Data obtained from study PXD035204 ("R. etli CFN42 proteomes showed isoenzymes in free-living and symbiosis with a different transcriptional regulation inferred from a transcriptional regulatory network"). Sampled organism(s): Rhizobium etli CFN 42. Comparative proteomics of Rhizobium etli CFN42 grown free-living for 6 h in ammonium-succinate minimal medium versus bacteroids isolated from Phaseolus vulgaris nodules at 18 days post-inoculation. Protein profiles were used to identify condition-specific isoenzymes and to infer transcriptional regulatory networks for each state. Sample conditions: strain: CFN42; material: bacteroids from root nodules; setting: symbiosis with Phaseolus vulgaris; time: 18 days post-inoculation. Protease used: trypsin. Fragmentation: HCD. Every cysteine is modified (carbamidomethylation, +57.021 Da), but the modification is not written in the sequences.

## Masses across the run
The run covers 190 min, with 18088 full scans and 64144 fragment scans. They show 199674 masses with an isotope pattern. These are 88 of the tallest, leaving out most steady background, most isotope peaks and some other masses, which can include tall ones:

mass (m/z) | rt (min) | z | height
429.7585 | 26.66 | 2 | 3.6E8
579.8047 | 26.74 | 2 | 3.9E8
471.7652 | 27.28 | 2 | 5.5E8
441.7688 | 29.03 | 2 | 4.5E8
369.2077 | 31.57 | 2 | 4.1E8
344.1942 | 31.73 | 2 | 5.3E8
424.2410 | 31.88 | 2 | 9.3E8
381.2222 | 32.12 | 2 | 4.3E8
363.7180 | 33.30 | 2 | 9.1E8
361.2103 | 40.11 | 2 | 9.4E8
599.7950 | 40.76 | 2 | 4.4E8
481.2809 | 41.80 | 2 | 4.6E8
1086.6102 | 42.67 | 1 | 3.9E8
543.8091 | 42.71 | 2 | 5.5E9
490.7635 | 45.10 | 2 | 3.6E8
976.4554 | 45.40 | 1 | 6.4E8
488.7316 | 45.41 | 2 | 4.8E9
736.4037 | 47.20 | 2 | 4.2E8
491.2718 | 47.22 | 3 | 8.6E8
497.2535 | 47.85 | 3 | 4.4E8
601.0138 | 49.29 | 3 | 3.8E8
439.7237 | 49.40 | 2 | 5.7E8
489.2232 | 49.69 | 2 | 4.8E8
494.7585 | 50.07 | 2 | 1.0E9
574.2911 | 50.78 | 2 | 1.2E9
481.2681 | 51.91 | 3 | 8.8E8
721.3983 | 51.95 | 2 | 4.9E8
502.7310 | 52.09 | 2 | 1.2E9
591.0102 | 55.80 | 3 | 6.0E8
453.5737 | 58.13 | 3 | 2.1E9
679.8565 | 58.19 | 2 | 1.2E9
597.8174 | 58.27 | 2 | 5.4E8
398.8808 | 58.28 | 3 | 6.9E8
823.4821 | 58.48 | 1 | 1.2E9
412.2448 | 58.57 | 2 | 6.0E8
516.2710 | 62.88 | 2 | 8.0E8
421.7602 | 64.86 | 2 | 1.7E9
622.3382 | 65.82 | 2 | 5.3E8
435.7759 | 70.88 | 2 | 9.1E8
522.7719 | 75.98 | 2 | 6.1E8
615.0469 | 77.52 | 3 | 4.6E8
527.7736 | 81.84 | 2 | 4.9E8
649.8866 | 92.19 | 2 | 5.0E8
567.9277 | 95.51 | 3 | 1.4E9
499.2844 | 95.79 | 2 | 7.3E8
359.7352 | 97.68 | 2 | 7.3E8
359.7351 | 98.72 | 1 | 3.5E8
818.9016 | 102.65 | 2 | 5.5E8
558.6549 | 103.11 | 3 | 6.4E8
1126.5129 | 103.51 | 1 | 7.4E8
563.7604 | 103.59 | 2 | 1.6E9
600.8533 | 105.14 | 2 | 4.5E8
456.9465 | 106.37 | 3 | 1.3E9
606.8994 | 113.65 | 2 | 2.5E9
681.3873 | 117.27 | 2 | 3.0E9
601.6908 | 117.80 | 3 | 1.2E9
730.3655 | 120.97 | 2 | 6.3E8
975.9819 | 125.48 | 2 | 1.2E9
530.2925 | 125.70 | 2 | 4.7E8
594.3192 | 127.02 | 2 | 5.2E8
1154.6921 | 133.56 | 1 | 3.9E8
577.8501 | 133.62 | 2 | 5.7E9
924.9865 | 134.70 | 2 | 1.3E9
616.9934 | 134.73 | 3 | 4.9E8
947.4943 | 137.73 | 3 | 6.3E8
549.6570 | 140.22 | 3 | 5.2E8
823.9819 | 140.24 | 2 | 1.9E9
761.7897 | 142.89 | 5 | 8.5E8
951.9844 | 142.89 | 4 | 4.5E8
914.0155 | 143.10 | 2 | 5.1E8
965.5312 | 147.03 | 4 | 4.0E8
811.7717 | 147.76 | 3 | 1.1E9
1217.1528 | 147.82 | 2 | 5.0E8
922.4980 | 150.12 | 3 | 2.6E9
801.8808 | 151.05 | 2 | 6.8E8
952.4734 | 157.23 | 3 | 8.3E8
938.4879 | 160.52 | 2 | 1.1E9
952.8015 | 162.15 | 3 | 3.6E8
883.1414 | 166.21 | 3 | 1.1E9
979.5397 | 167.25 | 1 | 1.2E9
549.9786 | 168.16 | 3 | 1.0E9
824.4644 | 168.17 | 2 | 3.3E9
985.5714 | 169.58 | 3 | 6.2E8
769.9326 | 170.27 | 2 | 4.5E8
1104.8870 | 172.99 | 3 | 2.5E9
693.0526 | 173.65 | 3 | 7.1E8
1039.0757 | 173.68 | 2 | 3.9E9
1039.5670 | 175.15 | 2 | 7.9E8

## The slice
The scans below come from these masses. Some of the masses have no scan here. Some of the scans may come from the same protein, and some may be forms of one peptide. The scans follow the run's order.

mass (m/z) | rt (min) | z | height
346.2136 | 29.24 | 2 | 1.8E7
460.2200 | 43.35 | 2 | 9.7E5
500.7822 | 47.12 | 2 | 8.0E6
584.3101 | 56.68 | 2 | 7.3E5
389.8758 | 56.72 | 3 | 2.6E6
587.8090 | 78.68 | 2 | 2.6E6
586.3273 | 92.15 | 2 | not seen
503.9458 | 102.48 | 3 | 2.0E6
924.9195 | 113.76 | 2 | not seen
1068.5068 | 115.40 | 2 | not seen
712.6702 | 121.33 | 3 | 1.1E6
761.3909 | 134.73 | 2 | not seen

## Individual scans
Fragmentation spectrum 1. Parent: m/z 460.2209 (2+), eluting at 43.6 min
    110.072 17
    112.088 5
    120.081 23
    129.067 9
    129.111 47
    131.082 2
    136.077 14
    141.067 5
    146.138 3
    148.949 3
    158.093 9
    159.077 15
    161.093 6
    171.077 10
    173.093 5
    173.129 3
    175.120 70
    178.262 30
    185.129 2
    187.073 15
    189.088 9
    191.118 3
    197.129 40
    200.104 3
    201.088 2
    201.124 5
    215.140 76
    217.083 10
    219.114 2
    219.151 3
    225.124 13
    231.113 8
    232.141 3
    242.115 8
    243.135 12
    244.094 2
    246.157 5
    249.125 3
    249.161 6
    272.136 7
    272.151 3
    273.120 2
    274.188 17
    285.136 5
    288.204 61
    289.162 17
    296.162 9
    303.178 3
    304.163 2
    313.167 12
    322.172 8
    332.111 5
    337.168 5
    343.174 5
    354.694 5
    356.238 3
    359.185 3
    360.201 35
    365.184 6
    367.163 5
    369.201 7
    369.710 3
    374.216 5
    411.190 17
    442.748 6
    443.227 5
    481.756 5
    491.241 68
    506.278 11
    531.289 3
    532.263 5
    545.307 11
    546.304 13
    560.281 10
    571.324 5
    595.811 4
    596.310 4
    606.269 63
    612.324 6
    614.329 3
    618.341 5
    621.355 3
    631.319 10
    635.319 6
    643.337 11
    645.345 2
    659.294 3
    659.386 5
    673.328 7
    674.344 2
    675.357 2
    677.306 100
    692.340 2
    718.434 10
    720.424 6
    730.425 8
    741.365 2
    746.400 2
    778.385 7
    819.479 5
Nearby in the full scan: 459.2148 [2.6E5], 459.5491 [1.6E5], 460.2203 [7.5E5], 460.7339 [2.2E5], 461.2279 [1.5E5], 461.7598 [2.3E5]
Likeliest peptide: EIADMANR (0.99)
Protein: histidine kinase (RHE_CH03609, Q2K472)
Explained peaks:
112.088: Imm-R-NH3
158.093: y1-NH3+
159.077: internal-AD-CO
175.120: y1+
185.129: internal-IA
187.073: internal-AD
215.140: a2+
225.124: b2-H2O+
243.135: b2+
272.136: y2-NH3+
289.162: y2+
296.162: b3-H2O+
343.174: y3-NH3+
360.201: y3+
411.190: b4-H2O+
491.241: y4+
606.269: y5+
659.294: y6-H2O+
677.306: y6+

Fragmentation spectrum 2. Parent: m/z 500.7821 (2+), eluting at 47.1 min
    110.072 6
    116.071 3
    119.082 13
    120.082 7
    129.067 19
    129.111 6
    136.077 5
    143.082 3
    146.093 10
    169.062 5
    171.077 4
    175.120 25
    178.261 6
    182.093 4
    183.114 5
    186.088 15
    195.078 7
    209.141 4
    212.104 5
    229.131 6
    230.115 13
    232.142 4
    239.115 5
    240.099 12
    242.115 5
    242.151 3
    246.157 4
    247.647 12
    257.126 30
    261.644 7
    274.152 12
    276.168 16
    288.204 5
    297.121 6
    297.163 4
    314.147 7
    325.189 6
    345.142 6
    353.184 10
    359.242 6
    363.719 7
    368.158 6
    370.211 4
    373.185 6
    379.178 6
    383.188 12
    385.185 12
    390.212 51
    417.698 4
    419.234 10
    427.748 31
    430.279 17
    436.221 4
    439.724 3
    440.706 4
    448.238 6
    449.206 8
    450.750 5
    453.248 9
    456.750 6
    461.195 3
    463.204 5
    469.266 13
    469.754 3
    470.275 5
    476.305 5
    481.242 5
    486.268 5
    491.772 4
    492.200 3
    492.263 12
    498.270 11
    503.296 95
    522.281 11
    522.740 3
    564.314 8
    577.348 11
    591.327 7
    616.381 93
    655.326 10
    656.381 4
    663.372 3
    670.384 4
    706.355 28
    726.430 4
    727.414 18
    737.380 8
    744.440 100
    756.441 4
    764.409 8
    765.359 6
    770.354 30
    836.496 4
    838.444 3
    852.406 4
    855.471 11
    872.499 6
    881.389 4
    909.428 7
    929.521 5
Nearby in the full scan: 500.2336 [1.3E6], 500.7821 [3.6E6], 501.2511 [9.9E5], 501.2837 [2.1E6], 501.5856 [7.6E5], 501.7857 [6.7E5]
Likeliest peptide: AGQQLLNTR (0.99)
Protein: histidine kinase (RHE_CH03609, Q2K472)
Explained peaks:
129.067: b2+
175.120: y1+
186.088: internal-GQ
229.131: a3+
239.115: b3-H2O+
240.099: b3-NH3+
242.151: internal-QL
257.126: b3+
276.168: y2+
314.147: internal-GQQ
363.719: y6-H2O++
368.158: b4-NH3+
370.211: internal-QQL
373.185: y3-NH3+
385.185: b4+
390.212: y3+
427.748: y7-H2O++
456.750: y8-NH3++
470.275: a5+
481.242: b5-NH3+
486.268: y4-NH3+
491.772: prec-H2O++
498.270: b5+
503.296: y4+
616.381: y5+
726.430: y6-H2O+
727.414: y6-NH3+
744.440: y6+
855.471: y7-NH3+
872.499: y7+
929.521: y8+
Probable co-eluting peptide: VREHAGDCFAAIR (3+), giving y2+ 288.204, y3+ 359.242, y4+ 430.279, b4+ 522.281, y5+ 577.348, y6+ 737.380, y7+ 852.406, y8+ 909.428

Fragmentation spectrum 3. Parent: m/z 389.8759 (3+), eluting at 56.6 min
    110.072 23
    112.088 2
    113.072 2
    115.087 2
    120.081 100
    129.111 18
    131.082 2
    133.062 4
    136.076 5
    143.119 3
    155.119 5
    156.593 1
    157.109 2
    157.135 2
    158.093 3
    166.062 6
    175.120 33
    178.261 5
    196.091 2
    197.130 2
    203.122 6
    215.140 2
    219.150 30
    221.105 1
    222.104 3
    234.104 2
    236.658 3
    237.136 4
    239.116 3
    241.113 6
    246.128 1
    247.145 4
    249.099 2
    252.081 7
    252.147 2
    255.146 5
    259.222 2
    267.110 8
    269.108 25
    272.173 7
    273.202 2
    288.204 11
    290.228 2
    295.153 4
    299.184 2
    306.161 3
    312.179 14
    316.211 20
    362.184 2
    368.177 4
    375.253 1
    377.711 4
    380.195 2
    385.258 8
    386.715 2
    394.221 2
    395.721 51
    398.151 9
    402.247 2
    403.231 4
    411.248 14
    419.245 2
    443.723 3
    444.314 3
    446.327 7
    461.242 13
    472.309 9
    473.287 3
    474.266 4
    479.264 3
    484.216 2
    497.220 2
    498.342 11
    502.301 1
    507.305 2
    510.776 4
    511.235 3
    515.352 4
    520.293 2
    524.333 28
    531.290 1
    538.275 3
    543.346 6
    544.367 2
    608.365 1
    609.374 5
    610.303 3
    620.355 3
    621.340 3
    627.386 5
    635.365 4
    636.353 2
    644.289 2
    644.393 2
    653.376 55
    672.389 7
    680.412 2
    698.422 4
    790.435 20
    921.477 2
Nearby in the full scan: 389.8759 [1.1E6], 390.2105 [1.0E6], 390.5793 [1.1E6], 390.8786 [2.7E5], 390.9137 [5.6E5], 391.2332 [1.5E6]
Likeliest peptide: FVMHELVHR (0.99)
Protein: histidine kinase (RHE_CH03609, Q2K472)
Explained peaks:
110.072: Imm-H
112.088: Imm-R-NH3
120.081: Imm-F
156.593: y2++
157.109: y1-H2O+
158.093: y1-NH3+
175.120: y1+
219.150: a2+
237.136: internal-VH
239.116: internal-HE-CO
241.113: internal-MH-CO
247.145: b2+
249.099: internal-HE-H2O
267.110: internal-HE
269.108: internal-MH
295.153: y2-NH3+
312.179: y2+
362.184: internal-HEL-H2O
368.177: internal-VMH
380.195: internal-HEL
386.715: y6-H2O++
394.221: y3-NH3+
395.721: y6++
398.151: internal-MHE
411.248: y3+
461.242: y7++
479.264: internal-HELV
497.220: internal-VMHE
507.305: y4-NH3+
510.776: y8++
511.235: internal-MHEL
524.333: y4+
635.365: y5-H2O+
636.353: y5-NH3+
644.289: b5+
653.376: y5+
790.435: y6+
921.477: y7+

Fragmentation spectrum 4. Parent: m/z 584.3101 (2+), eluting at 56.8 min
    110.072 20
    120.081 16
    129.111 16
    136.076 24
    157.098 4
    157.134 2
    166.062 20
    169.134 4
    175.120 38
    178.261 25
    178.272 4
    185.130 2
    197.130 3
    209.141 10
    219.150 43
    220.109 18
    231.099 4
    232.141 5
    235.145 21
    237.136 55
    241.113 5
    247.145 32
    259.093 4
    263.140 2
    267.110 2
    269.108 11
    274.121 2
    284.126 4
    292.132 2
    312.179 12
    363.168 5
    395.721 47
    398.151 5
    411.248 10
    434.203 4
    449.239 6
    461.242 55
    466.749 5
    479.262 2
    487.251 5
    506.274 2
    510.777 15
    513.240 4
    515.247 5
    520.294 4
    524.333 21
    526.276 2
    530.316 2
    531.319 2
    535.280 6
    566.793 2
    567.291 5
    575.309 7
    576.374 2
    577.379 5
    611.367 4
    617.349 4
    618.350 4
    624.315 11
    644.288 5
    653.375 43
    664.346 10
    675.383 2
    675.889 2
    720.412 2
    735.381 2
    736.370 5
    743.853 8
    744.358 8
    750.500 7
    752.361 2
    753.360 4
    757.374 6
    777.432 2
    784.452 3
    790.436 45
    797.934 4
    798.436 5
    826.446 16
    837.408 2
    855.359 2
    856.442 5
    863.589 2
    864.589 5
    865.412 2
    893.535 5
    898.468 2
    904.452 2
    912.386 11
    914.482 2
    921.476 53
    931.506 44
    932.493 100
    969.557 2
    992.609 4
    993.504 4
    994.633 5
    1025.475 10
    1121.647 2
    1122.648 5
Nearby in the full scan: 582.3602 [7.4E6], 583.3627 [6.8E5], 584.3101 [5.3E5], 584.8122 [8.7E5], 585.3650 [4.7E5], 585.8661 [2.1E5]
Same neutral mass as scan 3, in a different charge state and at about the same time. Shared peaks include that scan's y3+, y4+, y5+, y6+, y6++, y7+, y7++ and y8++.
Likeliest peptide: FVMHELVHR (0.99)
Protein: histidine kinase (RHE_CH03609, Q2K472)
Explained peaks:
110.072: Imm-H
120.081: Imm-F
175.120: y1+
209.141: internal-VH-CO
219.150: a2+
237.136: internal-VH
241.113: internal-MH-CO
247.145: b2+
267.110: internal-HE
269.108: internal-MH
312.179: y2+
395.721: y6++
398.151: internal-MHE
411.248: y3+
461.242: y7++
479.262: internal-HELV
487.251: a4+
510.777: y8++
515.247: b4+
524.333: y4+
575.309: prec-H2O++
644.288: b5+
653.375: y5+
757.374: b6+
790.436: y6+
856.442: b7+
904.452: y7-NH3+
921.476: y7+
993.504: b8+

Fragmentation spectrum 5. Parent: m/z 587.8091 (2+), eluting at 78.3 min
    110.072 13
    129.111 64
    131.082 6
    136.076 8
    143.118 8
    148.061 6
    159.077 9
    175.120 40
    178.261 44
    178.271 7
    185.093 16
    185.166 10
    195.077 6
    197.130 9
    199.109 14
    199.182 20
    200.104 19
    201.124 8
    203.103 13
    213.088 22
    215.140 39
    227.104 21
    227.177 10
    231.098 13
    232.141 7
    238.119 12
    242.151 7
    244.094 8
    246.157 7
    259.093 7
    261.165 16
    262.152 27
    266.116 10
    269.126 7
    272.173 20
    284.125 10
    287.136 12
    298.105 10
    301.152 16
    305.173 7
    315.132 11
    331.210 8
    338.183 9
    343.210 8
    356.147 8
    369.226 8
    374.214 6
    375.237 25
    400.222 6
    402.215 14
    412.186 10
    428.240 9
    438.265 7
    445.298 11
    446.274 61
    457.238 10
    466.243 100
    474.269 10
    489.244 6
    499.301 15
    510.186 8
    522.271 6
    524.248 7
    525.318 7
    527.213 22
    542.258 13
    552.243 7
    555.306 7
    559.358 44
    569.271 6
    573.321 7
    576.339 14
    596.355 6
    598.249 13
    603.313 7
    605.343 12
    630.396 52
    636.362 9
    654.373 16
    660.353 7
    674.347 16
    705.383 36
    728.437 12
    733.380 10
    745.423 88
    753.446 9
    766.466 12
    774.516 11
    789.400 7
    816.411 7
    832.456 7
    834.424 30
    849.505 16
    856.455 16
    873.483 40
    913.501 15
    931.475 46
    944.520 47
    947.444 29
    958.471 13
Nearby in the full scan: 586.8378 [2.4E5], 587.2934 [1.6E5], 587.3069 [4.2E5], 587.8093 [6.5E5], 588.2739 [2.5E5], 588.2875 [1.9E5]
Likeliest peptide: ETAQDALALSR (0.99)
Protein: histidine kinase (RHE_CH03609, Q2K472)
Explained peaks:
175.120: y1+
203.103: a2+
213.088: b2-H2O+
231.098: b2+
262.152: y2+
284.125: b3-H2O+
301.152: internal-TAQ
315.132: internal-AQD
375.237: y3+
412.186: b4-H2O+
428.240: y8-H2O++
446.274: y4+
527.213: b5-H2O+
559.358: y5+
598.249: b6-H2O+
630.396: y6+
745.423: y7+
856.455: y8-NH3+
873.483: y8+
944.520: y9+

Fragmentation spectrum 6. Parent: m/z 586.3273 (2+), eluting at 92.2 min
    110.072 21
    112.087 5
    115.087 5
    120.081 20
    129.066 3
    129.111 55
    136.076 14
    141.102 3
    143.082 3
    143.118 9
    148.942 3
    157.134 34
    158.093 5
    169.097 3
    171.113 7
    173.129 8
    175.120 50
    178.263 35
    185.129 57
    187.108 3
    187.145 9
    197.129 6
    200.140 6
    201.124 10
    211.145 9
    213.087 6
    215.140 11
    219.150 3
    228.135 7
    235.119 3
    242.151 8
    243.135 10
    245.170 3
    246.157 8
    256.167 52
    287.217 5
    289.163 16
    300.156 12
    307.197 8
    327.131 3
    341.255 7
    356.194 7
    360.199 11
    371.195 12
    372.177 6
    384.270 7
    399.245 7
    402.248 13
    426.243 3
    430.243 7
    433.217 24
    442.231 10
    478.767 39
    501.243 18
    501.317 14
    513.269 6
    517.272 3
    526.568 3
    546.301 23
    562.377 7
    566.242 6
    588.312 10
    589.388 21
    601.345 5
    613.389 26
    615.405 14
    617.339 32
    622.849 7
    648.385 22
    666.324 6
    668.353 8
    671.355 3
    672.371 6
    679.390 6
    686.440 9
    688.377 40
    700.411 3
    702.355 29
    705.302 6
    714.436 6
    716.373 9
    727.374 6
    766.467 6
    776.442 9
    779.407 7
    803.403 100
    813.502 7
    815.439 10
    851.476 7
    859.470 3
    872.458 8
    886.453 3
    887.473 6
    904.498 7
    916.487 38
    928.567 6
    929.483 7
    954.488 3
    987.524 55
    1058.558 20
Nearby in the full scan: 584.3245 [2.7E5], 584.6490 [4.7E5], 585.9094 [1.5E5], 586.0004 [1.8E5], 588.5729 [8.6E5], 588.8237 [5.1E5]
Likeliest peptide: IAALDAAINSGR (0.99)
Protein: histidine kinase (RHE_CH03609, Q2K472)
Explained peaks:
112.087: Imm-R-NH3
157.134: a2+
158.093: y1-NH3+
175.120: y1+
185.129: b2+
256.167: b3+
300.156: internal-ALD
371.195: internal-AALD
433.217: y4+
546.301: y5+
617.339: y6+
671.355: y7-NH3+
688.377: y7+
803.403: y8+
916.487: y9+
987.524: y10+
1058.558: y11+

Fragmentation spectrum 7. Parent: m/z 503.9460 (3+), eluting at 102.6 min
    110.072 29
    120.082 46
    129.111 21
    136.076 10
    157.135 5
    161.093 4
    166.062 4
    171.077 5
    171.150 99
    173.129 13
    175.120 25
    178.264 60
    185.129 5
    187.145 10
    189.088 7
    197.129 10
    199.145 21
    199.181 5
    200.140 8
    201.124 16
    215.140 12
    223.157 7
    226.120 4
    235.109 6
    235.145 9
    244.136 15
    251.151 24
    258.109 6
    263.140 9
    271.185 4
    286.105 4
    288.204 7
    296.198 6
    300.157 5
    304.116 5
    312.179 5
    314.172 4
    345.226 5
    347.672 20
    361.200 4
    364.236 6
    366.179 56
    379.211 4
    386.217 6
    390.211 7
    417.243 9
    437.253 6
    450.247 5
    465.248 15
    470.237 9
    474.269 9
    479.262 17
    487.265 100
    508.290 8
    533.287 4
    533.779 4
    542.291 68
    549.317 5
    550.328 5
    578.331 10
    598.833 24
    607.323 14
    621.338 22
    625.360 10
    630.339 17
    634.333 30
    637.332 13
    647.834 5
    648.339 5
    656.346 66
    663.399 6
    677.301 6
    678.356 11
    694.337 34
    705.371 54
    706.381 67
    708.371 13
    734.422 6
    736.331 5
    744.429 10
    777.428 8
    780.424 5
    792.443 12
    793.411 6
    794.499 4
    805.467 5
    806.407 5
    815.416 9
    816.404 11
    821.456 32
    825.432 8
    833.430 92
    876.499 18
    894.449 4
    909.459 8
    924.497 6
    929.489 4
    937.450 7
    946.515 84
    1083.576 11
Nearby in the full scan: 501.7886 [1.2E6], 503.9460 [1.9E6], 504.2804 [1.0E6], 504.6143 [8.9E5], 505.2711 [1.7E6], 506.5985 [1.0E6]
Likeliest peptide: VVDIHLQAFPQSR (0.99)
Protein: histidine kinase (RHE_CH03609, Q2K472)
Explained peaks:
110.072: Imm-H
120.082: Imm-F
171.150: a2+
175.120: y1+
199.145: b2+
223.157: internal-IH-CO
226.120: internal-PQ
244.136: y4++
251.151: internal-IH
314.172: b3+
364.236: internal-IHL
366.179: internal-DIH
379.211: internal-HLQ
390.211: y3+
450.247: internal-HLQA
465.248: y8-NH3++
470.237: y4-NH3+
479.262: internal-DIHL
487.265: y4+
533.287: y9-H2O++
533.779: y9-NH3++
542.291: y9++
598.833: y10++
634.333: y5+
647.834: y11-NH3++
648.339: y11-NH3++ 13C
656.346: y11++
705.371: y6+
805.467: b7+
815.416: y7-H2O+
816.404: y7-NH3+
833.430: y7+
876.499: b8+
929.489: y8-NH3+
946.515: y8+
1083.576: y9+

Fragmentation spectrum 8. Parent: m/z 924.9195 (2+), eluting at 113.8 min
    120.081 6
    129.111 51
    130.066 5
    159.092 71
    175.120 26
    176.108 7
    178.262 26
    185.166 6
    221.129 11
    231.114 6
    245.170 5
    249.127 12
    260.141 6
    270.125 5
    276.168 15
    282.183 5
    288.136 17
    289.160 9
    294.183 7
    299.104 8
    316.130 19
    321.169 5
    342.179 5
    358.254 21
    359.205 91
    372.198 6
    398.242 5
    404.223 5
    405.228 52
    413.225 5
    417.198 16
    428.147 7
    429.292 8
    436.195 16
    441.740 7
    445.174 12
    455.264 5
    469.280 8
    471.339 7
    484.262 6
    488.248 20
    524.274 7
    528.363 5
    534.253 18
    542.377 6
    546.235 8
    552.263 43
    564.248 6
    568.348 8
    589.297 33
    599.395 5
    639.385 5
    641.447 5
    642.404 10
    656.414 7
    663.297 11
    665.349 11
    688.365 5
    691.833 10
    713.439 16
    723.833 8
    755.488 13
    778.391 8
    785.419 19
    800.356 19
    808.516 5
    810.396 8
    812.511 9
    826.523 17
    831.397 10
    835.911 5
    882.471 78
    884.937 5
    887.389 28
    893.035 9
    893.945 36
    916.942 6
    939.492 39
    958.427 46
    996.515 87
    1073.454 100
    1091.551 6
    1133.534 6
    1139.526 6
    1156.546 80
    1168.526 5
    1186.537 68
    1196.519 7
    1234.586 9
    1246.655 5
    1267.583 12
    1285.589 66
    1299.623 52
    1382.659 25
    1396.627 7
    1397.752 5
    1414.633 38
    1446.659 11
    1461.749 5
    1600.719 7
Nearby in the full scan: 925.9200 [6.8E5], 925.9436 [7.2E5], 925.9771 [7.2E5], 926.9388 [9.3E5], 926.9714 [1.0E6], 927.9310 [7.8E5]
Likeliest peptide: FTWEECGGPPVTEPSR (0.99)
Protein: histidine kinase (RHE_CH03609, Q2K472)
Explained peaks:
120.081: Imm-F
159.092: Imm-W
175.120: y1+
221.129: a2+
231.114: b2-H2O+
249.127: b2+
260.141: internal-TW-CO
270.125: internal-TW-H2O
288.136: internal-TW
294.183: internal-PPV
316.130: internal-WE
342.179: y3-NH3+
359.205: y3+
417.198: b3-H2O+
441.740: y8++
445.174: internal-WEE
488.248: y4+
524.274: internal-PPVTE
546.235: b4-H2O+
564.248: b4+
589.297: y5+
688.365: y6+
785.419: y7+
882.471: y8+
939.492: y9+
996.515: y10+
1139.526: y11-NH3+
1156.546: y11+
1267.583: y12-H2O+
1285.589: y12+
1396.627: y13-H2O+
1414.633: y13+
1600.719: y14+

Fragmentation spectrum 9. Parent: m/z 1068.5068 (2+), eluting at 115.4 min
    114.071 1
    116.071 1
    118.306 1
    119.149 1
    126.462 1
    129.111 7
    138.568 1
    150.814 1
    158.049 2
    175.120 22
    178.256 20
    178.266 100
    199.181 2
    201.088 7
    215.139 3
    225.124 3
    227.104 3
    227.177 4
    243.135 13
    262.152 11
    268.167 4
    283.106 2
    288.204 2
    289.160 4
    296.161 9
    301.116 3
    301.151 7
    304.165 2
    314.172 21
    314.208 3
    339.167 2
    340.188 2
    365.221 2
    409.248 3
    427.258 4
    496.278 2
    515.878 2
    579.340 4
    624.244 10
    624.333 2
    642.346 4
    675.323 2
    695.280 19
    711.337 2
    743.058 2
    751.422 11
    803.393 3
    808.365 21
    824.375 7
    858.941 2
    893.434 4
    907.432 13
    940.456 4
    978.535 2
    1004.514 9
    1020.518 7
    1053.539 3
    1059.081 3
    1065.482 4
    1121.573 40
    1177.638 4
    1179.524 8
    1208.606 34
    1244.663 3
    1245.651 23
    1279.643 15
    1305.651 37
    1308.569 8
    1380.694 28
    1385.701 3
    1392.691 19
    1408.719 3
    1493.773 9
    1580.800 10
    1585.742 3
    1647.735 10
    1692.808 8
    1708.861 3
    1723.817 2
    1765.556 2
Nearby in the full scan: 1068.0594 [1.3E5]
Likeliest peptide: LLSSSPELENGDFASFHER isolated at M+1 (0.90)
Protein: histidine kinase (RHE_CH03609, Q2K472)
Explained peaks:
175.120: y1+
199.181: a2+
227.177: b2+
304.165: y2+
314.208: b3+
675.323: y5+
711.337: y12++
824.375: y14++
893.434: y7+
907.432: b17-H2O++
1065.482: y9+
1179.524: y10+
1308.569: y11+
1647.735: y14+

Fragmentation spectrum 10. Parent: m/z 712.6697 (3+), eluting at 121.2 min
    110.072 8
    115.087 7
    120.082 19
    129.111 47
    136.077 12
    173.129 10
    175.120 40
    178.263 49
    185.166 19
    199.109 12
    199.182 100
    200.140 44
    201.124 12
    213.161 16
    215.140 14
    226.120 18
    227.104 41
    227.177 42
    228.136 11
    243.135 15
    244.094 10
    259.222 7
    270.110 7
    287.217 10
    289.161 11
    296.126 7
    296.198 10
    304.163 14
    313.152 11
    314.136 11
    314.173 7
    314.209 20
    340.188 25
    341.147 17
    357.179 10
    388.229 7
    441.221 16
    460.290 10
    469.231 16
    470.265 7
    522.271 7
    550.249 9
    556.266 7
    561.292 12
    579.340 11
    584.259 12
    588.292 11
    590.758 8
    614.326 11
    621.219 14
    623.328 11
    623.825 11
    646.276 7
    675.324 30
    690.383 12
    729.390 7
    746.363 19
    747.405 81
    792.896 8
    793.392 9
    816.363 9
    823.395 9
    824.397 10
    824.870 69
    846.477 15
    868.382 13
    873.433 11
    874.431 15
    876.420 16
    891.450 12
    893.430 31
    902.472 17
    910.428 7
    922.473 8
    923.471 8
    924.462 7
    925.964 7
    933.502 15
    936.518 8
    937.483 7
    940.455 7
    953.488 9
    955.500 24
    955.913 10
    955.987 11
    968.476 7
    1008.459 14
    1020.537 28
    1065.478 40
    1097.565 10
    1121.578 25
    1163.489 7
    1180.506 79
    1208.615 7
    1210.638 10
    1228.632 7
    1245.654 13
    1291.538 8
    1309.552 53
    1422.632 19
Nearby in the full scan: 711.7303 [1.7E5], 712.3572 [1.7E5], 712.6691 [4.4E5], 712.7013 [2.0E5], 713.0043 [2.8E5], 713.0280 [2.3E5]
Likeliest peptide: LLSSSPELEN(+0.98)GDFASFHER (0.99)
Protein: histidine kinase (RHE_CH03609, Q2K472)
Explained peaks:
110.072: Imm-H
120.082: Imm-F
175.120: y1+
199.182: a2+
227.177: b2+
296.126: internal-SPE-H2O
296.198: b3-H2O+
304.163: y2+
314.136: internal-SPE
314.209: b3+
340.188: internal-PEL
441.221: y3+
469.231: internal-PELE
470.265: b5-H2O+
584.259: internal-PELEN(+0.98)
588.292: y4+
590.758: y10++
646.276: y11-H2O++
675.324: y5+
746.363: y6+
816.363: y14-NH3++
824.870: y14++
868.382: y15++
893.430: y7+
1008.459: y8+
1065.478: y9+
1163.489: y10-NH3+
1180.506: y10+
1291.538: y11-H2O+
1309.552: y11+
1422.632: y12+

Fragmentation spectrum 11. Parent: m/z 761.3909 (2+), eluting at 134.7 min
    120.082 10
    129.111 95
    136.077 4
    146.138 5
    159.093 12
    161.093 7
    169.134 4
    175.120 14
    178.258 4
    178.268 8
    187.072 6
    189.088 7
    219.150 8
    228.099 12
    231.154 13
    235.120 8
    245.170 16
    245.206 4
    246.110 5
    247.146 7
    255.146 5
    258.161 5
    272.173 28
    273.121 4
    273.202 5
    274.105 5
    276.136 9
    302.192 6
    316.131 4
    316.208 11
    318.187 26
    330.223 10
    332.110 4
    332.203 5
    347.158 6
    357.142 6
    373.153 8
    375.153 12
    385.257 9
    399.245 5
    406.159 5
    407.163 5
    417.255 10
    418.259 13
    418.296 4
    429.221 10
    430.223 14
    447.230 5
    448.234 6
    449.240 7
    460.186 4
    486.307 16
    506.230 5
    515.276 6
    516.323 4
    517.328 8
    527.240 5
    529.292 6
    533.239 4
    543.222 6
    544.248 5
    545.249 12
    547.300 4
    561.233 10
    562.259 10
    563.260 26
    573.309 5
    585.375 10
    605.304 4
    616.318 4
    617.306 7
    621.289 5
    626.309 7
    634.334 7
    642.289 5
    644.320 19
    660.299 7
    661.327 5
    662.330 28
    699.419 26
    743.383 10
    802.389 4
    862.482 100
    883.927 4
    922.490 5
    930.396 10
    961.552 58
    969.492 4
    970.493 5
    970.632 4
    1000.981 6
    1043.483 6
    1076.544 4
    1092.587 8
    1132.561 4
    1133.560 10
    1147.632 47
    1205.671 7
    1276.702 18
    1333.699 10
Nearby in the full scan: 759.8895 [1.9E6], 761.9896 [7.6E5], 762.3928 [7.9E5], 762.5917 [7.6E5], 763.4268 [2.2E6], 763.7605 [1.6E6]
Likeliest peptide: TSGEWVYNVTLPR (0.99)
Protein: histidine kinase (RHE_CH03609, Q2K472)
Explained peaks:
136.077: Imm-Y
159.093: Imm-W
161.093: a2+
175.120: y1+
189.088: b2+
228.099: b3-H2O+
246.110: b3+
255.146: y2-NH3+
272.173: y2+
274.105: internal-SGE
347.158: a4+
357.142: b4-H2O+
373.153: internal-GEW
375.153: b4+
385.257: y3+
460.186: internal-SGEW
486.307: y4+
533.239: a5+
543.222: b5-H2O+
561.233: b5+
563.260: internal-WVYN
585.375: y5+
642.289: b6-H2O+
660.299: b6+
699.419: y6+
862.482: y7+
961.552: y8+
1147.632: y9+
1333.699: y11+

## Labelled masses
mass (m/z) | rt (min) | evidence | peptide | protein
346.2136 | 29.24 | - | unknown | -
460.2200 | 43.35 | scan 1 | EIADMANR | histidine kinase (Q2K472)
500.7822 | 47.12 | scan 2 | AGQQLLNTR | histidine kinase (Q2K472)
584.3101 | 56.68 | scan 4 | FVMHELVHR | histidine kinase (Q2K472)
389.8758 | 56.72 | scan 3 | FVMHELVHR | histidine kinase (Q2K472)
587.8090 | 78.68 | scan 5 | ETAQDALALSR | histidine kinase (Q2K472)
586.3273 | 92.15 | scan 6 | IAALDAAINSGR | histidine kinase (Q2K472)
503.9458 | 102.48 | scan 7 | VVDIHLQAFPQSR | histidine kinase (Q2K472)
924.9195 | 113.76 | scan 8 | FTWEECGGPPVTEPSR | histidine kinase (Q2K472)
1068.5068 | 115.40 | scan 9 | LLSSSPELENGDFASFHER isolated at M+1 | histidine kinase (Q2K472)
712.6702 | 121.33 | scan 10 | LLSSSPELEN(+0.98)GDFASFHER | histidine kinase (Q2K472)
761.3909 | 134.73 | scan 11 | TSGEWVYNVTLPR | histidine kinase (Q2K472)

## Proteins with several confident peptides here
- Scans 1, 2, 3, 4, 5, 6, 7, 8, 9, 10 and 11: 9 peptides of histidine kinase (RHE_CH03609, Q2K472). These scans cover residues 50-60, 75-93, 111-119, 132-143, 154-166, 306-313, 353-361, 417-429 and 492-507 of its 550 residues.